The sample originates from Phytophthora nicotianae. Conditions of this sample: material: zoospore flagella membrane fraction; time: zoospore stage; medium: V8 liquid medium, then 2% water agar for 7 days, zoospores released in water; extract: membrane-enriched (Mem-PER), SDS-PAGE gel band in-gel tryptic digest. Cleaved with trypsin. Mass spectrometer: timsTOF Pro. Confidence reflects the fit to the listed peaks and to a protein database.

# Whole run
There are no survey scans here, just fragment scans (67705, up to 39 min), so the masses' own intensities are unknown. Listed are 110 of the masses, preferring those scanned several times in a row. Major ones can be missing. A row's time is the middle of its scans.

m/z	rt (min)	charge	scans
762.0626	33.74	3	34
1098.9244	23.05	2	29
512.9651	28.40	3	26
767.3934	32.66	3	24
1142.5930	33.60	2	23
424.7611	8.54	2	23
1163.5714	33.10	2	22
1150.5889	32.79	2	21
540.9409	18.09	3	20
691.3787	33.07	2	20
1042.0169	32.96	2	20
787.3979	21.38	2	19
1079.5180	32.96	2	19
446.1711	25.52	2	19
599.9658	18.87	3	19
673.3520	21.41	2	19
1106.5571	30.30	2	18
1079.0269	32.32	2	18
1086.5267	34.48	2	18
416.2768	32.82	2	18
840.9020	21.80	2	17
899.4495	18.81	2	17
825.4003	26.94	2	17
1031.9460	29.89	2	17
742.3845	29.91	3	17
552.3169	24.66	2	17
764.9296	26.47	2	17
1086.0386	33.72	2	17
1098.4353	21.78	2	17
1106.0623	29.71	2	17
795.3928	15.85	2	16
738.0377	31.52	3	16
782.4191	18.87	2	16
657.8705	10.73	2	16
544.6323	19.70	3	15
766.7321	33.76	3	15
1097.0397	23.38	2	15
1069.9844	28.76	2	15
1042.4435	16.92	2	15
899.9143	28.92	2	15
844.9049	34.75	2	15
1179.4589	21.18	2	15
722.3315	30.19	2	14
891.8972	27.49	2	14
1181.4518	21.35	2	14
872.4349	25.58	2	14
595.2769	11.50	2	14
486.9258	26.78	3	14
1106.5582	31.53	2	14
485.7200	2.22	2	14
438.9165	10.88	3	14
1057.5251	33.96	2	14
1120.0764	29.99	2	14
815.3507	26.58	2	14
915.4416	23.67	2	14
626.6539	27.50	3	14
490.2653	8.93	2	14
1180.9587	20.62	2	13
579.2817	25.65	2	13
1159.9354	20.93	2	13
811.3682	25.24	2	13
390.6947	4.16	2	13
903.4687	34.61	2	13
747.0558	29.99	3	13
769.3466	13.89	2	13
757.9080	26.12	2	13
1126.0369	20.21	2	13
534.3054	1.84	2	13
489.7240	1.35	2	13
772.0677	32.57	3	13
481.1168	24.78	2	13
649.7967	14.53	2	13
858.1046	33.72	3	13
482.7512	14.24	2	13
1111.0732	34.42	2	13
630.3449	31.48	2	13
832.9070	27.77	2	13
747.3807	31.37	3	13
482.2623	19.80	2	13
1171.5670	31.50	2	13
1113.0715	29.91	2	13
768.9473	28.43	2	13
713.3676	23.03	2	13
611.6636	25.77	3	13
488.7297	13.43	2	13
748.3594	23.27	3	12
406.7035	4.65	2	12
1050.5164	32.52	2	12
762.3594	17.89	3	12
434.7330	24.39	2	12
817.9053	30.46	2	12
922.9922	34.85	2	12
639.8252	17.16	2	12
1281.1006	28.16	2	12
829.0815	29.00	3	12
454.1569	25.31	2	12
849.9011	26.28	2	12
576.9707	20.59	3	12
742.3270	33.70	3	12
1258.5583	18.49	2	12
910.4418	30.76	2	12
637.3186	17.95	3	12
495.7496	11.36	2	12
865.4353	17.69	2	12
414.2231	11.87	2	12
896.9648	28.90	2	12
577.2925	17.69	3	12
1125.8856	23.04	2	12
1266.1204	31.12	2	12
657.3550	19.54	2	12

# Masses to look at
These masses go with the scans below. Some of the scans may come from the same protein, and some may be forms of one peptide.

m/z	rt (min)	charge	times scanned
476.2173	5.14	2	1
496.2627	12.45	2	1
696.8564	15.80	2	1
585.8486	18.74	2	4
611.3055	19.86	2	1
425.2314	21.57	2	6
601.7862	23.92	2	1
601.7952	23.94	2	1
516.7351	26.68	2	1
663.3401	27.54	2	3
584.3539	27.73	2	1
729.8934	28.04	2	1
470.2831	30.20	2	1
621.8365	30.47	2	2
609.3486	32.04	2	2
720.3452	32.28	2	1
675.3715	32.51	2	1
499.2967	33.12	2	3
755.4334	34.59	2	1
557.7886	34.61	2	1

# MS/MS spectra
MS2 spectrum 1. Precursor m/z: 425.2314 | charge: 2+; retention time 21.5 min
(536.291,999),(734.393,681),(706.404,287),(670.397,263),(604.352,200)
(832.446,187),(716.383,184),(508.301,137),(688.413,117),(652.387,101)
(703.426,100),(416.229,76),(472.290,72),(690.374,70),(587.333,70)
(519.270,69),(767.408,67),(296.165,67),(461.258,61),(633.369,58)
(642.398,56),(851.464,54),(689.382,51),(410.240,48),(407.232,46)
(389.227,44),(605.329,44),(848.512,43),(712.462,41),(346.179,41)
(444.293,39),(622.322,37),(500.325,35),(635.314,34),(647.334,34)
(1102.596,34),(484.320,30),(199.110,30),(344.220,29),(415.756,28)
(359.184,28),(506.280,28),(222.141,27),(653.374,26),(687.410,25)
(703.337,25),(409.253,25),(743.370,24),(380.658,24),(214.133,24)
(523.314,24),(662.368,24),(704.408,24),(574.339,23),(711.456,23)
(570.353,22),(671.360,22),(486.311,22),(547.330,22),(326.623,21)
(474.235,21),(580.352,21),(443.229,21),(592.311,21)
Peak labels: none
Candidates, best first: none found

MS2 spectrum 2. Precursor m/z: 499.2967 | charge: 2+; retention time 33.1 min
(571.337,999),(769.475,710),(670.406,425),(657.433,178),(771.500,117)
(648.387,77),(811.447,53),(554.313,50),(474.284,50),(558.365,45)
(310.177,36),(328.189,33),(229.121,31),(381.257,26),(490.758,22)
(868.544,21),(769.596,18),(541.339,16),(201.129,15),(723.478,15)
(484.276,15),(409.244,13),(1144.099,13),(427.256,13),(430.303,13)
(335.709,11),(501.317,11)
Peak labels:
- 571.337: y4
- 769.475: y6
- 670.406: y5
- 554.313: y4-NH3
- 474.284: y3
- 310.177: b3-H2O
- 328.189: b3
- 229.121: b2
- 868.544: y7
- 409.244: b4-H2O
- 427.256: b4
- 335.709: y5++
Candidates, best first:
1) EVVVPWLR (confidence 99%)
From: Eukaryotic translation initiation factor 3 subunit A (L914_11299, W2N375)

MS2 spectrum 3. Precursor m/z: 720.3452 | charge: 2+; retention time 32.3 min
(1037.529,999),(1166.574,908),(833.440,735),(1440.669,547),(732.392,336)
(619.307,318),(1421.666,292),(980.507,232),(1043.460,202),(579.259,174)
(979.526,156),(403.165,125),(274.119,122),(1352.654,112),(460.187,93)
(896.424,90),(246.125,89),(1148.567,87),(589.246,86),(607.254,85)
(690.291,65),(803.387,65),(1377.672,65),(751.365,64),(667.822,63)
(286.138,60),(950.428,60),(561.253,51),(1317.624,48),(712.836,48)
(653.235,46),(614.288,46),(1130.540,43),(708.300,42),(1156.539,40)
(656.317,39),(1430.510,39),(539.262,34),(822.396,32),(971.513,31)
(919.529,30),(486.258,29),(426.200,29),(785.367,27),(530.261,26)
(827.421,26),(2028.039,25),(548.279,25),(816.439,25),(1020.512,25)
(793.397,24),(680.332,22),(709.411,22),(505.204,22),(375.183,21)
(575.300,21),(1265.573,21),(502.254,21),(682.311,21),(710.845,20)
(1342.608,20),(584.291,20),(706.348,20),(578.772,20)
Peak labels:
- 1037.529: y9
- 1166.574: y10
- 833.440: y7
- 732.392: y6
- 619.307: y5
- 980.507: y8
- 579.259: a5
- 403.165: b3
- 274.119: b2
- 1352.654: y11
- 460.187: b4
- 246.125: a2
- 1148.567: y10-H2O
- 589.246: b5-H2O
- 607.254: b5
- 690.291: b6-H2O
- 667.822: y11-H2O++
- 950.428: b8
- 708.300: b6
- 1020.512: y9-NH3
- 1265.573: b11
Candidates, best first:
1) SWEGFTLESVER (confidence 99%)
From: Eukaryotic translation initiation factor 3 subunit A (L914_11299, W2N375)
Probable second peptide in the scan: VDALM[Oxidation]DEINFMK, charge 2, m/z 721.34; its peaks: y7 896.424, y8 1043.460, y9 1156.539, y11 1342.608

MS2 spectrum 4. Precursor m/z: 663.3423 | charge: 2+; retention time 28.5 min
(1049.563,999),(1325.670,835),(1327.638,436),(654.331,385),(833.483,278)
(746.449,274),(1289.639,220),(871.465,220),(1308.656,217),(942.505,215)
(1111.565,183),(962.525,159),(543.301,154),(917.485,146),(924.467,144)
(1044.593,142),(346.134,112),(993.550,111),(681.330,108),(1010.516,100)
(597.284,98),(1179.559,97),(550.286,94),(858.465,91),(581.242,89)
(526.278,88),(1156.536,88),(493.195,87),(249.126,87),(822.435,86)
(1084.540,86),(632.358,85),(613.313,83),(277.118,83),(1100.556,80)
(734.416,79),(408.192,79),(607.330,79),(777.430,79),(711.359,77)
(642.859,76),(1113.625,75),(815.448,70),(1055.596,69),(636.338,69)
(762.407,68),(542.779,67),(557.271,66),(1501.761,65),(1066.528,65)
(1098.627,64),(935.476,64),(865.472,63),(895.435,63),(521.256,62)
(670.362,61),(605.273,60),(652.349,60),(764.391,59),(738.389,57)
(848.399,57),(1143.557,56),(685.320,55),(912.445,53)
Peak labels:
- 1049.563: y9
- 1325.670: parent
- 654.331: parent-H2O++
- 833.483: y7
- 746.449: y6
- 962.525: y8
- 1179.559: b10
- 493.195: b4
- 249.126: a2
- 277.118: b2
Candidates, best first:
1) FESESPIIFEK (confidence 70%)
2) none of these (confidence 30%)
From: Dynein heavy chain 7, axonemal (L917_08713, W2L8U2), if the peptide is right

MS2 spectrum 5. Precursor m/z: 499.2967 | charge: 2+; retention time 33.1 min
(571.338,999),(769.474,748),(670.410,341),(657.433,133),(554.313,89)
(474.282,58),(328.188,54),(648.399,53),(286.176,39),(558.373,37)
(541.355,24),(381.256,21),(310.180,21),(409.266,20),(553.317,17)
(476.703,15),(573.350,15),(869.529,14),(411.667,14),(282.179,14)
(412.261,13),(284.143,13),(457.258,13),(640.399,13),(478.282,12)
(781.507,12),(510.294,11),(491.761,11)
The same precursor as scan 2 and at about the same time. The peaks in common include that scan's b3, y3, y4, y5 and y6.
Peak labels:
- 571.338: y4
- 769.474: y6
- 670.410: y5
- 554.313: y4-NH3
- 474.282: y3
- 328.188: b3
- 286.176: y4++
- 310.180: b3-H2O
- 284.143: internal-PW
- 457.258: y3-NH3
Candidates, best first:
1) EVVVPWLR (confidence 99%)
From: Eukaryotic translation initiation factor 3 subunit A (L914_11299, W2N375)

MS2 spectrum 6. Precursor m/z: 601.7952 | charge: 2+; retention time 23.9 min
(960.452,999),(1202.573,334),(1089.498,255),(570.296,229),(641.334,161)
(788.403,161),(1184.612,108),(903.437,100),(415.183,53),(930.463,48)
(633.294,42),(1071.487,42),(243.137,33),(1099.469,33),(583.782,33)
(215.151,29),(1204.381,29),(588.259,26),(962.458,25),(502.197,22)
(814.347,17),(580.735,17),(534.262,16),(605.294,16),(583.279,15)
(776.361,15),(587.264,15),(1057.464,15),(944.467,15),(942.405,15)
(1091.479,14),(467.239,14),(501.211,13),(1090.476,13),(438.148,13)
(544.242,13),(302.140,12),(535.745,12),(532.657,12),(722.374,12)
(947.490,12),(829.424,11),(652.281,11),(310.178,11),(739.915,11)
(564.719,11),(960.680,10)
Peak labels:
- 960.452: y8
- 1202.573: parent
- 1089.498: y9
- 570.296: y4
- 641.334: y5
- 788.403: y6
- 903.437: y7
- 415.183: b4
- 633.294: b6
- 1071.487: y9-H2O
- 243.137: b2
- 605.294: a6
- 544.242: b5-H2O
- 310.178: y2
Candidates, best first:
1) LEGDFAPYYK (confidence 99%)
From: Dynein heavy chain 7, axonemal (L917_08713, W2L8U2)

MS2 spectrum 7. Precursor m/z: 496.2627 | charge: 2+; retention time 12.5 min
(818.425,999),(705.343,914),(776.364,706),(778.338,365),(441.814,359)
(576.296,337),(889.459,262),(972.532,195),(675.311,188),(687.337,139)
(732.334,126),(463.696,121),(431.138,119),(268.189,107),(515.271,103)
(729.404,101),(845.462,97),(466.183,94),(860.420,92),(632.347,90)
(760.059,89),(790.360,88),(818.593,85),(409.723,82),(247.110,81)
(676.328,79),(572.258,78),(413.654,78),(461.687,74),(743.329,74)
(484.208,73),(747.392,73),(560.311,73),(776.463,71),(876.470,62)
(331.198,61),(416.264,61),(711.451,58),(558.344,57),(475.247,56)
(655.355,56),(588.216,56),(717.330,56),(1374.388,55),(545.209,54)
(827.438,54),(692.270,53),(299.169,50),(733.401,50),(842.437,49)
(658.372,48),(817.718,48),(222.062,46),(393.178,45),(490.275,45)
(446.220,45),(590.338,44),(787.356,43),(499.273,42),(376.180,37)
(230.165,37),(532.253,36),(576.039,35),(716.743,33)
Peak labels: none
Candidates, best first: not identified

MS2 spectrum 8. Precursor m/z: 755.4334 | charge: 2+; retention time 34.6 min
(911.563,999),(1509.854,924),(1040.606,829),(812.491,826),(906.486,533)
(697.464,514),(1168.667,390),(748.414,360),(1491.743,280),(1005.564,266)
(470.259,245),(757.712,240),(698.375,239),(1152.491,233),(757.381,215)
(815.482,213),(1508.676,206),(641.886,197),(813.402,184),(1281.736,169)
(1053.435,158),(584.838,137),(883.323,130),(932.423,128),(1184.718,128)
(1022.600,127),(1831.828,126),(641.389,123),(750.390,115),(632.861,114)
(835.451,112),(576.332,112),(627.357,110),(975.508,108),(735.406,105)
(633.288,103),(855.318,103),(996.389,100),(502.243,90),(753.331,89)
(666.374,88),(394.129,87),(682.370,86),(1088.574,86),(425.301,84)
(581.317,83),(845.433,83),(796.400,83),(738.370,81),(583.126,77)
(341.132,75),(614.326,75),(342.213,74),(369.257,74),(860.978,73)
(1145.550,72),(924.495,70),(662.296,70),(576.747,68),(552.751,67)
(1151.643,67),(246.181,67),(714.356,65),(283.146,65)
Peak labels:
- 911.563: y8
- 1509.854: parent
- 1040.606: y9
- 812.491: y7
- 697.464: y6
- 1168.667: y10
- 470.259: b4
- 698.375: b6
- 813.402: b7
- 1281.736: y11
- 584.838: y10++
- 1022.600: y9-H2O
- 632.861: y11-NH3++
- 1151.643: y10-NH3
- 246.181: y2
Candidates, best first:
1) VELQEVDPLQIVK (confidence 99%)
From: Eukaryotic translation initiation factor 3 subunit A (L914_11299, W2N375)

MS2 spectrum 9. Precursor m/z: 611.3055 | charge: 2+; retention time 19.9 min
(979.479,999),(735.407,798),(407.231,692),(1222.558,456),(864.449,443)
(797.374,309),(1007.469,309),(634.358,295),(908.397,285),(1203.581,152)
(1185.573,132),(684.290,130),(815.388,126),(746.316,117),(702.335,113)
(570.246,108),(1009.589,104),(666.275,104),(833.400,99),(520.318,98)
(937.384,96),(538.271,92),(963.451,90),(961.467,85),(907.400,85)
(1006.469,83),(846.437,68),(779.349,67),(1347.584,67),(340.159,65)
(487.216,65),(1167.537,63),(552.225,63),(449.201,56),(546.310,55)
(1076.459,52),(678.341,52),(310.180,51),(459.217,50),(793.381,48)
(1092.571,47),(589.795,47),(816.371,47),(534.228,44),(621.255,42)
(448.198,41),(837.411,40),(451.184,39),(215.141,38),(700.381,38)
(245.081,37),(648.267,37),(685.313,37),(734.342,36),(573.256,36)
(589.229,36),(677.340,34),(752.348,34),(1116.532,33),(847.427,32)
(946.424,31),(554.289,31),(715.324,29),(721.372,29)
Peak labels:
- 979.479: y8
- 735.407: y6
- 407.231: y3
- 864.449: y7
- 797.374: b7-H2O
- 634.358: y5
- 684.290: b6-H2O
- 815.388: b7
- 570.246: b5-H2O
- 520.318: y4
- 538.271: y9-NH3++
- 961.467: y8-H2O
- 846.437: y7-H2O
- 340.159: b3-H2O
- 310.180: y2
- 1092.571: y9
- 215.141: a2
- 847.427: y7-NH3
Candidates, best first:
1) ELDETNIPYK (confidence 99%)
From: AGC protein kinase (AM587_10017255, W2GSX7)

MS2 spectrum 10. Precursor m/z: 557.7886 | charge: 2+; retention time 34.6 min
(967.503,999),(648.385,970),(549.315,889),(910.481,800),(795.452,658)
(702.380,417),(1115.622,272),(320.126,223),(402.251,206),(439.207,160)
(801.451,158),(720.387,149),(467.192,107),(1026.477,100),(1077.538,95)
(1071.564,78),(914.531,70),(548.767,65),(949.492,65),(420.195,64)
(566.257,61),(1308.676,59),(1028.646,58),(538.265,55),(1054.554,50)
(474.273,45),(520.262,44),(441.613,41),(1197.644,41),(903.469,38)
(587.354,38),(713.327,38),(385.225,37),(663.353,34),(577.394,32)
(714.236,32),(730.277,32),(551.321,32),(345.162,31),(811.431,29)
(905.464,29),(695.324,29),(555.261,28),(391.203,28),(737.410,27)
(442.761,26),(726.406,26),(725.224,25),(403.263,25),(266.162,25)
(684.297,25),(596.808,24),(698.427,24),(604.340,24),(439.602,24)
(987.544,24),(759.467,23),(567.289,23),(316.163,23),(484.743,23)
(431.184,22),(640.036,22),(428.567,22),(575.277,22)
Peak labels:
- 967.503: y8
- 648.385: y5
- 549.315: y4
- 910.481: y7
- 795.452: y6
- 320.126: b3
- 402.251: y3
- 467.192: b4
- 949.492: y8-H2O
- 566.257: b5
- 538.265: a5
- 474.273: internal-VFNI
- 713.327: b6
- 385.225: y3-NH3
- 695.324: b6-H2O
Candidates, best first:
1) FGDFVFNIR (confidence 99%)
From: BAP29/BAP31 transmembrane domain-containing protein (L917_15935, W2KG55)

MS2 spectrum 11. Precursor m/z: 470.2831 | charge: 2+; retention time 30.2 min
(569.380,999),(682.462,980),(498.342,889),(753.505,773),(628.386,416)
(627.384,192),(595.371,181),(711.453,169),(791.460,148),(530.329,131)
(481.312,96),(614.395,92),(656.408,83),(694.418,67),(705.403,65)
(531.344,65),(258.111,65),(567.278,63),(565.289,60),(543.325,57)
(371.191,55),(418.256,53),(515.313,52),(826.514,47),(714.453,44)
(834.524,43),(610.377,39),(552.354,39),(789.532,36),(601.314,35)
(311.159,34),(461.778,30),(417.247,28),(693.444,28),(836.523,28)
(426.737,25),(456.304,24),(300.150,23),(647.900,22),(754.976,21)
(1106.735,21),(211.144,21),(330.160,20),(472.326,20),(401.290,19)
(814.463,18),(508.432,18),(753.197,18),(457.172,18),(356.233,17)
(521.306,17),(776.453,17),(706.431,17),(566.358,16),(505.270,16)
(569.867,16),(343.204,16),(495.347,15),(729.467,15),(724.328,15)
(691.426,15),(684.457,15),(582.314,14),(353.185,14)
Peak labels:
- 569.380: y5
- 682.462: y6
- 498.342: y4
- 753.505: y7
- 481.312: y4-NH3
- 258.111: b3
- 371.191: b4
- 552.354: y5-NH3
- 461.778: parent-NH3++
- 211.144: internal-PL
- 401.290: y3
- 353.185: b4-H2O
Candidates, best first:
1) DAALAPLLR (confidence 99%)
From: BAR domain-containing protein (L915_04381, W2HCA4)

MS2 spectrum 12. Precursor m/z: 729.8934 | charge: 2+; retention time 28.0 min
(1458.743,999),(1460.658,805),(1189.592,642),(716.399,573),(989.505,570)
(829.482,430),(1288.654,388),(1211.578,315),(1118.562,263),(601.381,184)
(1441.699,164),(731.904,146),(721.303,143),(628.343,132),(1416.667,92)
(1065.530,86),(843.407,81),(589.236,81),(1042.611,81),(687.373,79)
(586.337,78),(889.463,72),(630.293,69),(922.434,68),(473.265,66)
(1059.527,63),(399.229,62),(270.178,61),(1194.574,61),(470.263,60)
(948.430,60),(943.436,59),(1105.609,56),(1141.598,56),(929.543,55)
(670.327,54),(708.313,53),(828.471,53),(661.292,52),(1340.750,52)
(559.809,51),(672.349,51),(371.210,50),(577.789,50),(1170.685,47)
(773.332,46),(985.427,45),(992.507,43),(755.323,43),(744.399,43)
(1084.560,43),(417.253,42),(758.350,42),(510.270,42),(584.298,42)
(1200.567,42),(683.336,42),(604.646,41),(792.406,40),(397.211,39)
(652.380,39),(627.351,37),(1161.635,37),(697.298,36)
Peak labels:
- 1189.592: y11
- 716.399: y7
- 989.505: y9
- 829.482: y8
- 1288.654: y12
- 1118.562: y10
- 630.293: b6
- 270.178: b3
- 470.263: b5
- 417.253: y4
Candidates, best first:
1) AVVAEC[Carbamidomethyl]LDALQAAK (confidence 99%)
From: Dynein heavy chain 7, axonemal (L917_08713, W2L8U2)

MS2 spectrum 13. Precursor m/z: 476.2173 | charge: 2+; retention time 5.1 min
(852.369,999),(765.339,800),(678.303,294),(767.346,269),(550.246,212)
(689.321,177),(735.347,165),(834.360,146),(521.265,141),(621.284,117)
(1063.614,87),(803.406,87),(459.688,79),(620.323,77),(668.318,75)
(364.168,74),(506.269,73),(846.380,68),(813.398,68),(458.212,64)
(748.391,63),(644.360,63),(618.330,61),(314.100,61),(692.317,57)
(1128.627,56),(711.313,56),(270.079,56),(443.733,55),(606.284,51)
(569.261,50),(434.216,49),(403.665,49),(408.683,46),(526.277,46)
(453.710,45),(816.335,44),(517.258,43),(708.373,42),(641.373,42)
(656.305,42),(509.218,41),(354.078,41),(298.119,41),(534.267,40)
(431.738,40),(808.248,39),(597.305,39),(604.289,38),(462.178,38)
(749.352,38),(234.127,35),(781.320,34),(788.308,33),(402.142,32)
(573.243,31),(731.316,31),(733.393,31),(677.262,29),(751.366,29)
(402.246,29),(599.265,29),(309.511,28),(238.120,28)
Peak labels:
- 852.369: y8
- 765.339: y7
- 678.303: y6
- 550.246: y4
- 834.360: y8-H2O
- 621.284: y5
- 364.168: y3
Candidates, best first:
1) VSSGAWGC[Carbamidomethyl]K (confidence 90%)
From: Mucin-like domain-containing protein (L914_15647, W2MNK9)

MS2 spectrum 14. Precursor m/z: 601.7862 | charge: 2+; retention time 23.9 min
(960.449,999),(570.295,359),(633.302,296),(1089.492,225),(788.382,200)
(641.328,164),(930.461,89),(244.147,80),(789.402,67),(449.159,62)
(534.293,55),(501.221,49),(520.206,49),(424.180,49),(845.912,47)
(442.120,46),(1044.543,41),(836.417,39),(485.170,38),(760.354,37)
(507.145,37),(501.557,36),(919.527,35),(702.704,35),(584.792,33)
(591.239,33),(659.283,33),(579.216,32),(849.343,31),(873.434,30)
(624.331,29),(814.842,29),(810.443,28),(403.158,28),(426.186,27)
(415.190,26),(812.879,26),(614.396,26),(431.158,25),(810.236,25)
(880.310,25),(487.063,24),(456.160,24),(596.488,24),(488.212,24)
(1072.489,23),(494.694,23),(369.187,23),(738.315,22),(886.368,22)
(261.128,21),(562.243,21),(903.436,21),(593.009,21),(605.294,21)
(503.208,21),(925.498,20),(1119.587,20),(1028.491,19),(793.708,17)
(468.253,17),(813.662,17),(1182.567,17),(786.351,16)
Same precursor as scan 6 and at about the same time. Shared peaks include scan 6's b4, y4, y5, y7, y8 and y9.
Peak labels:
- 960.449: y8
- 570.295: y4
- 1089.492: y9
- 788.382: y6
- 641.328: y5
- 415.190: b4
- 562.243: b5
- 903.436: y7
Candidates, best first:
1) LEGDFAPYYK (confidence 90%)
From: Dynein heavy chain 7, axonemal (L917_08713, W2L8U2)

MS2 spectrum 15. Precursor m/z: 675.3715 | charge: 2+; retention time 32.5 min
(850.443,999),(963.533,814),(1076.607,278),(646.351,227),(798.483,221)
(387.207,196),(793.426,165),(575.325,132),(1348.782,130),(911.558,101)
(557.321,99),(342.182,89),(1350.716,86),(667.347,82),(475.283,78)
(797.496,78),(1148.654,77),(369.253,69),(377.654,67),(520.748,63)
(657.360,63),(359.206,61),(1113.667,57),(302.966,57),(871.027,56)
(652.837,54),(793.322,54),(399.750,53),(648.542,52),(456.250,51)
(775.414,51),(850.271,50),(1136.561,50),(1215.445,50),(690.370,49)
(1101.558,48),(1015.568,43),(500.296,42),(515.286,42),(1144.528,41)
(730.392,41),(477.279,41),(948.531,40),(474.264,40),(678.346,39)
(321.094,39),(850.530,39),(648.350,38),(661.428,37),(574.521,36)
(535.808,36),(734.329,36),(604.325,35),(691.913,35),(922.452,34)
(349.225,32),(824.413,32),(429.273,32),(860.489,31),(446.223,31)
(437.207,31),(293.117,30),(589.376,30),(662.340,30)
Peak labels:
- 850.443: y8
- 963.533: y9
- 1076.607: y10
- 646.351: y6
- 387.207: b4
- 793.426: y7
- 575.325: y5
- 557.321: b6
- 369.253: internal-AALL
- 456.250: y4-H2O
- 775.414: b8
- 500.296: b5
- 474.264: y4
Candidates, best first:
1) MAALLGFATTPTR (confidence 99%)
From: Eukaryotic translation initiation factor 3 subunit A (L914_11299, W2N375)

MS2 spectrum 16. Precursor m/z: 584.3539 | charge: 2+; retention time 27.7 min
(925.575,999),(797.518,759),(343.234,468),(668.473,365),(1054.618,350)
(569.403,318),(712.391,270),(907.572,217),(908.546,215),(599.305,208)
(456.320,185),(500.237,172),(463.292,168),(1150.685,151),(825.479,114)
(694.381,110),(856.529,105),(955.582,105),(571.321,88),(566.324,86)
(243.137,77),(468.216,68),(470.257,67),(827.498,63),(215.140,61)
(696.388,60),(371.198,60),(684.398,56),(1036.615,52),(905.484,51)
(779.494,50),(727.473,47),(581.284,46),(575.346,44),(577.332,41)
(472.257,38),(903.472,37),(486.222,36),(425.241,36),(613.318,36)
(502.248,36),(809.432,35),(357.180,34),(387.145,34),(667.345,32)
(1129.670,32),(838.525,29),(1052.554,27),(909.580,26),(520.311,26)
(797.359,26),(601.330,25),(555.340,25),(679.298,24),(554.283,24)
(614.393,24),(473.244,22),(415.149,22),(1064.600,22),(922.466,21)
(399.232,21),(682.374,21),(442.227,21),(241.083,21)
Peak labels:
- 925.575: y8
- 797.518: y7
- 343.234: y3
- 668.473: y6
- 1054.618: y9
- 569.403: y5
- 712.391: b6
- 907.572: y8-H2O
- 908.546: y8-NH3
- 599.305: b5
- 456.320: y4
- 500.237: b4
- 463.292: y8++
- 825.479: b7
- 694.381: b6-H2O
- 243.137: b2
- 215.140: a2
- 371.198: b3
- 684.398: a6
- 1036.615: y9-H2O
- 575.346: parent-H2O++
- 486.222: internal-EQEV
- 357.180: internal-QEV
Candidates, best first:
1) LEQEVLIPVK (confidence 99%)
From: BAR domain-containing protein (L915_04381, W2HCA4)

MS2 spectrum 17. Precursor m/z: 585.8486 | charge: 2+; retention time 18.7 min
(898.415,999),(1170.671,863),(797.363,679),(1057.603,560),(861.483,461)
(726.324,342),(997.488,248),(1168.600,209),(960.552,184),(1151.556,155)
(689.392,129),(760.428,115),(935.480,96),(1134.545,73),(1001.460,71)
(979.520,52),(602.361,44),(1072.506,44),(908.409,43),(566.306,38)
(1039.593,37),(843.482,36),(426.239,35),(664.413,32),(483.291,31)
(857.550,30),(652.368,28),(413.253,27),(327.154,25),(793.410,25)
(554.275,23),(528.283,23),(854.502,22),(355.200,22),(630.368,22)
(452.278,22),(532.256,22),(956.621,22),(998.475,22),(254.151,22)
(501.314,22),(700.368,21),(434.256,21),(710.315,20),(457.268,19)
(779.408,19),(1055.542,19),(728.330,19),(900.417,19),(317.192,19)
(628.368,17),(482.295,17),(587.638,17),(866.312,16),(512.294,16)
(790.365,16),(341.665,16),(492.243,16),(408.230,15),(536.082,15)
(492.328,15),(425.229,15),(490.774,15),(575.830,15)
Peak labels:
- 1057.603: y11
- 861.483: y9
- 960.552: y10
- 689.392: y7
- 760.428: y8
- 602.361: y6
- 1039.593: y11-H2O
- 843.482: y9-H2O
- 652.368: b7-H2O
- 413.253: y4-NH3
- 854.502: b9
- 501.314: y5
- 317.192: y3
- 482.295: b5
Candidates, best first:
1) IPVTASTAIAAR (confidence 99%)
From: Eukaryotic translation initiation factor 3 subunit A (L914_11299, W2N375)

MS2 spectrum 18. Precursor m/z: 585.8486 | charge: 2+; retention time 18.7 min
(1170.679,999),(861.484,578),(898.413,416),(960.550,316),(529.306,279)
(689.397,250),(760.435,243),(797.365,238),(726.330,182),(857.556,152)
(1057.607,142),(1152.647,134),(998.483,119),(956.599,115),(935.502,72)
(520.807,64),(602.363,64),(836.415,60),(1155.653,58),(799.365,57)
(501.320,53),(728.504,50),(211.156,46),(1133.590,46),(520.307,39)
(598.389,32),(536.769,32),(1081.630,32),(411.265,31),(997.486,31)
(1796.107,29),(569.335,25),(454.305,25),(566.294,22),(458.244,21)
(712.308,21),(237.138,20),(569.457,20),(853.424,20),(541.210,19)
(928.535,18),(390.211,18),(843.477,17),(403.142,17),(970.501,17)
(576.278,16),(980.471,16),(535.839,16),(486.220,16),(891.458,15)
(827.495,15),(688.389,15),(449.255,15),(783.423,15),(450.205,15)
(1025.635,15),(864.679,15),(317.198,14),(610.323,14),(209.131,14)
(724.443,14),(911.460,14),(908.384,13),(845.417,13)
Same precursor as scan 17 and at about the same time. The peaks in common include that scan's y3, y5, y6, y7, y8, y9, y10 and y11.
Peak labels:
- 861.484: y9
- 960.550: y10
- 529.306: y11++
- 689.397: y7
- 760.435: y8
- 1057.607: y11
- 602.363: y6
- 501.320: y5
- 520.307: y11-H2O++
- 411.265: b4
- 569.335: b6
- 843.477: y9-H2O
- 317.198: y3
Candidates, best first:
1) IPVTASTAIAAR (confidence 99%)
From: Eukaryotic translation initiation factor 3 subunit A (L914_11299, W2N375)
Probable second peptide in the scan: ATVTAC[Carbamidomethyl]DYLR, charge 2, m/z 585.29; its peaks: y4 566.294, y5 726.330, y6 797.365, y7 898.413, y8 997.486

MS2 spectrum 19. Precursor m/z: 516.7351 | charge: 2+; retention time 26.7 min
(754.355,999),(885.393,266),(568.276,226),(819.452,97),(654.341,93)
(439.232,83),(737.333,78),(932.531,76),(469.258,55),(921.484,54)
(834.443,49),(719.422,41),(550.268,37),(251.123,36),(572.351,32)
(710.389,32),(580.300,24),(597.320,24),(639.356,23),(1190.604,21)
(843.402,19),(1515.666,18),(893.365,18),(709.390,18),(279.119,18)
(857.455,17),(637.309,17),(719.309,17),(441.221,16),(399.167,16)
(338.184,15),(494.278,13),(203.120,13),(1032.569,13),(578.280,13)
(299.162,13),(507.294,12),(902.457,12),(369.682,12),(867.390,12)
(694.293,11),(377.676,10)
Peak labels:
- 754.355: y5
- 885.393: y6
- 568.276: y4
- 439.232: y3
- 737.333: y5-NH3
- 550.268: y4-H2O
- 251.123: a2
- 279.119: b2
- 338.184: y2
- 867.390: y6-H2O
Candidates, best first:
1) FMWETYR (confidence 99%)
From: Eukaryotic translation initiation factor 3 subunit A (L914_11299, W2N375)

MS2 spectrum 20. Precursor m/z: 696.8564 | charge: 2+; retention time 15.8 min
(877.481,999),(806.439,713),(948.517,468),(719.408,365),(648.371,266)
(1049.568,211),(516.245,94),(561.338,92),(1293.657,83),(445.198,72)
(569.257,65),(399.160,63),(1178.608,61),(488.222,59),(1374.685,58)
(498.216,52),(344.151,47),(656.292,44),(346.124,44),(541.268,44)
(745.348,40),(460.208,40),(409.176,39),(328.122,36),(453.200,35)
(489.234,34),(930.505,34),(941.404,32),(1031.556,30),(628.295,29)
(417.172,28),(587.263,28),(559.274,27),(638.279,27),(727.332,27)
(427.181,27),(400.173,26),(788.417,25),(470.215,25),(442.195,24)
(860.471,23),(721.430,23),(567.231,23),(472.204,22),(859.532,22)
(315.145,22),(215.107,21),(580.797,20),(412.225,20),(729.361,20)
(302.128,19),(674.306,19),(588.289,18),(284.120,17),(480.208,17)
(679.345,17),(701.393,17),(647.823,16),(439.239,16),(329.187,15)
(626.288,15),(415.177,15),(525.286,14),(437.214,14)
Peak labels:
- 877.481: y9
- 806.439: y8
- 948.517: y10
- 719.408: y7
- 648.371: y6
- 1049.568: y11
- 561.338: y5
- 1293.657: y13
- 445.198: b4
- 569.257: b6-H2O
- 1178.608: y12
- 498.216: b5-H2O
- 344.151: b3
- 656.292: b7-H2O
- 346.124: internal-DET
- 745.348: b8
- 930.505: y10-H2O
- 1031.556: y11-H2O
- 587.263: b6
- 559.274: a6
- 727.332: b8-H2O
- 427.181: b4-H2O
- 788.417: y8-H2O
- 215.107: b2
- 580.797: y12-H2O++
- 674.306: b7
- 701.393: y7-H2O
- 439.239: y9++
- 525.286: y11++
Candidates, best first:
1) VDETAASASSISVR (confidence 99%)
From: AraC effector-binding domain-containing protein (L915_02806, W2HHN8)

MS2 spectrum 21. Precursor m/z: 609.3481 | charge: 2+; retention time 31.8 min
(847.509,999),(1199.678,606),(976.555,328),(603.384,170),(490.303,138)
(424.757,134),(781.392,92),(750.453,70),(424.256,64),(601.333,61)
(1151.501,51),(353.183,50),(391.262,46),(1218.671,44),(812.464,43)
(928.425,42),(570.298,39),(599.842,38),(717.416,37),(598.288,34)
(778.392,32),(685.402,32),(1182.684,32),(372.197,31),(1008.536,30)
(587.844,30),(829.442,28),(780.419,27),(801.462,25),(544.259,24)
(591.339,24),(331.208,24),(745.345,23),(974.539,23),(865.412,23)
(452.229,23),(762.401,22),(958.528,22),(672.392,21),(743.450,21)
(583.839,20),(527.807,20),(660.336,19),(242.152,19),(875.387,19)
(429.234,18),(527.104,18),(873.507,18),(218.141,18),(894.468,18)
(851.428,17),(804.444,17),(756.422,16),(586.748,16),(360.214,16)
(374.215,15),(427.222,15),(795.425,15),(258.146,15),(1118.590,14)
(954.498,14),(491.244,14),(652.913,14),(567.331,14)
Peak labels:
- 847.509: y7
- 976.555: y8
- 603.384: y5
- 490.303: y4
- 750.453: y6
- 424.256: y7++
- 353.183: b3-H2O
- 598.288: b5-NH3
- 829.442: b7
- 958.528: y8-H2O
- 242.152: b2
Candidates, best first:
1) QLEPFLTTIR (confidence 99%)
From: Eukaryotic translation initiation factor 3 subunit A (L914_11299, W2N375)

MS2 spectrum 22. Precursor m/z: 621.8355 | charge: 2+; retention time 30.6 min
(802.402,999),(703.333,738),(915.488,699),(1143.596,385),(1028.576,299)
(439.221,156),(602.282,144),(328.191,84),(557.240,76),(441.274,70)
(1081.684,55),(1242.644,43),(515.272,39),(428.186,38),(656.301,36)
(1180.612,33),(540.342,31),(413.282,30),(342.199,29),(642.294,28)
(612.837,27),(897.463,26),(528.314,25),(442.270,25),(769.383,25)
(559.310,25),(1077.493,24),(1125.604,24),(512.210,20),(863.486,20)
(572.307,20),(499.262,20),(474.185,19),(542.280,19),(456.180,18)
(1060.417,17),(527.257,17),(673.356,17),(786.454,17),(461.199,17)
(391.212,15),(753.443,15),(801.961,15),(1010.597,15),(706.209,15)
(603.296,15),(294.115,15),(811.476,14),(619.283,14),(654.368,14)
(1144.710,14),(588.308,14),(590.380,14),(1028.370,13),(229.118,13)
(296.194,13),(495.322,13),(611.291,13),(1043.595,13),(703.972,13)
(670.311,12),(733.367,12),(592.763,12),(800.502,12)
Peak labels:
- 802.402: y6
- 703.333: y5
- 915.488: y7
- 1143.596: y9
- 1028.576: y8
- 439.221: y3
- 602.282: y4
- 328.191: b3
- 441.274: b4
- 428.186: internal-TYY
- 540.342: b5
- 612.837: parent-H2O++
- 1125.604: y9-H2O
- 572.307: y9++
- 456.180: internal-YYE
- 786.454: b7-H2O
- 229.118: internal-DL
Candidates, best first:
1) VDLLVTYYEK (confidence 99%)
From: Eukaryotic translation initiation factor 3 subunit A (L914_11299, W2N375)

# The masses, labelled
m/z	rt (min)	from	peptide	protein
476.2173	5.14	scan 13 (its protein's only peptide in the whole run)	VSSGAWGC[Carbamidomethyl]K	Mucin-like domain-containing protein (W2MNK9) (rests on one peptide)
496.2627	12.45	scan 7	no label	-
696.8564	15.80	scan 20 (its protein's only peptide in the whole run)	VDETAASASSISVR	AraC effector-binding domain-containing protein (W2HHN8) (rests on one peptide)
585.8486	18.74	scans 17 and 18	IPVTASTAIAAR	Eukaryotic translation initiation factor 3 subunit A (W2N375)
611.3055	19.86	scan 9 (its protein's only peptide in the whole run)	ELDETNIPYK	AGC protein kinase (W2GSX7) (rests on one peptide)
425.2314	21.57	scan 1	no label	-
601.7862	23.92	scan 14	LEGDFAPYYK	Dynein heavy chain 7, axonemal (W2L8U2)
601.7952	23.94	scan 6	LEGDFAPYYK	Dynein heavy chain 7, axonemal (W2L8U2)
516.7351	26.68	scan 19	FMWETYR	Eukaryotic translation initiation factor 3 subunit A (W2N375)
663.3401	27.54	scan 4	FESESPIIFEK (uncertain)	Dynein heavy chain 7, axonemal (W2L8U2), if the peptide is right
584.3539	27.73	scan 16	LEQEVLIPVK	BAR domain-containing protein (W2HCA4)
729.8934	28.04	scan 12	AVVAEC[Carbamidomethyl]LDALQAAK	Dynein heavy chain 7, axonemal (W2L8U2)
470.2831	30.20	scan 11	DAALAPLLR	BAR domain-containing protein (W2HCA4)
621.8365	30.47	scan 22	VDLLVTYYEK	Eukaryotic translation initiation factor 3 subunit A (W2N375)
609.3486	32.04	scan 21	QLEPFLTTIR	Eukaryotic translation initiation factor 3 subunit A (W2N375)
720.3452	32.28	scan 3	SWEGFTLESVER	Eukaryotic translation initiation factor 3 subunit A (W2N375)
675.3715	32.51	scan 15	MAALLGFATTPTR	Eukaryotic translation initiation factor 3 subunit A (W2N375)
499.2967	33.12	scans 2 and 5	EVVVPWLR	Eukaryotic translation initiation factor 3 subunit A (W2N375)
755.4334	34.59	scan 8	VELQEVDPLQIVK	Eukaryotic translation initiation factor 3 subunit A (W2N375)
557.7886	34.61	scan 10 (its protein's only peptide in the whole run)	FGDFVFNIR	BAP29/BAP31 transmembrane domain-containing protein (W2KG55) (rests on one peptide)

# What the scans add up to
- Scans 2, 3, 5, 8, 15, 17, 18, 19, 21 and 22: 8 peptides of Eukaryotic translation initiation factor 3 subunit A (L914_11299, W2N375). These scans cover residues 156-170, 237-248, 289-298, 400-412, 439-461 and 603-614 of its 1146 residues.
- Scans 6, 12 and 14: 2 peptides of Dynein heavy chain 7, axonemal (L917_08713, W2L8U2). These scans cover residues 648-661 and 963-972 of its 4307 residues. Scan 4 may belong here too.
- Scans 11 and 16: 2 peptides of BAR domain-containing protein (L915_04381, W2HCA4). These scans cover residues 118-127 and 215-223 of its 471 residues.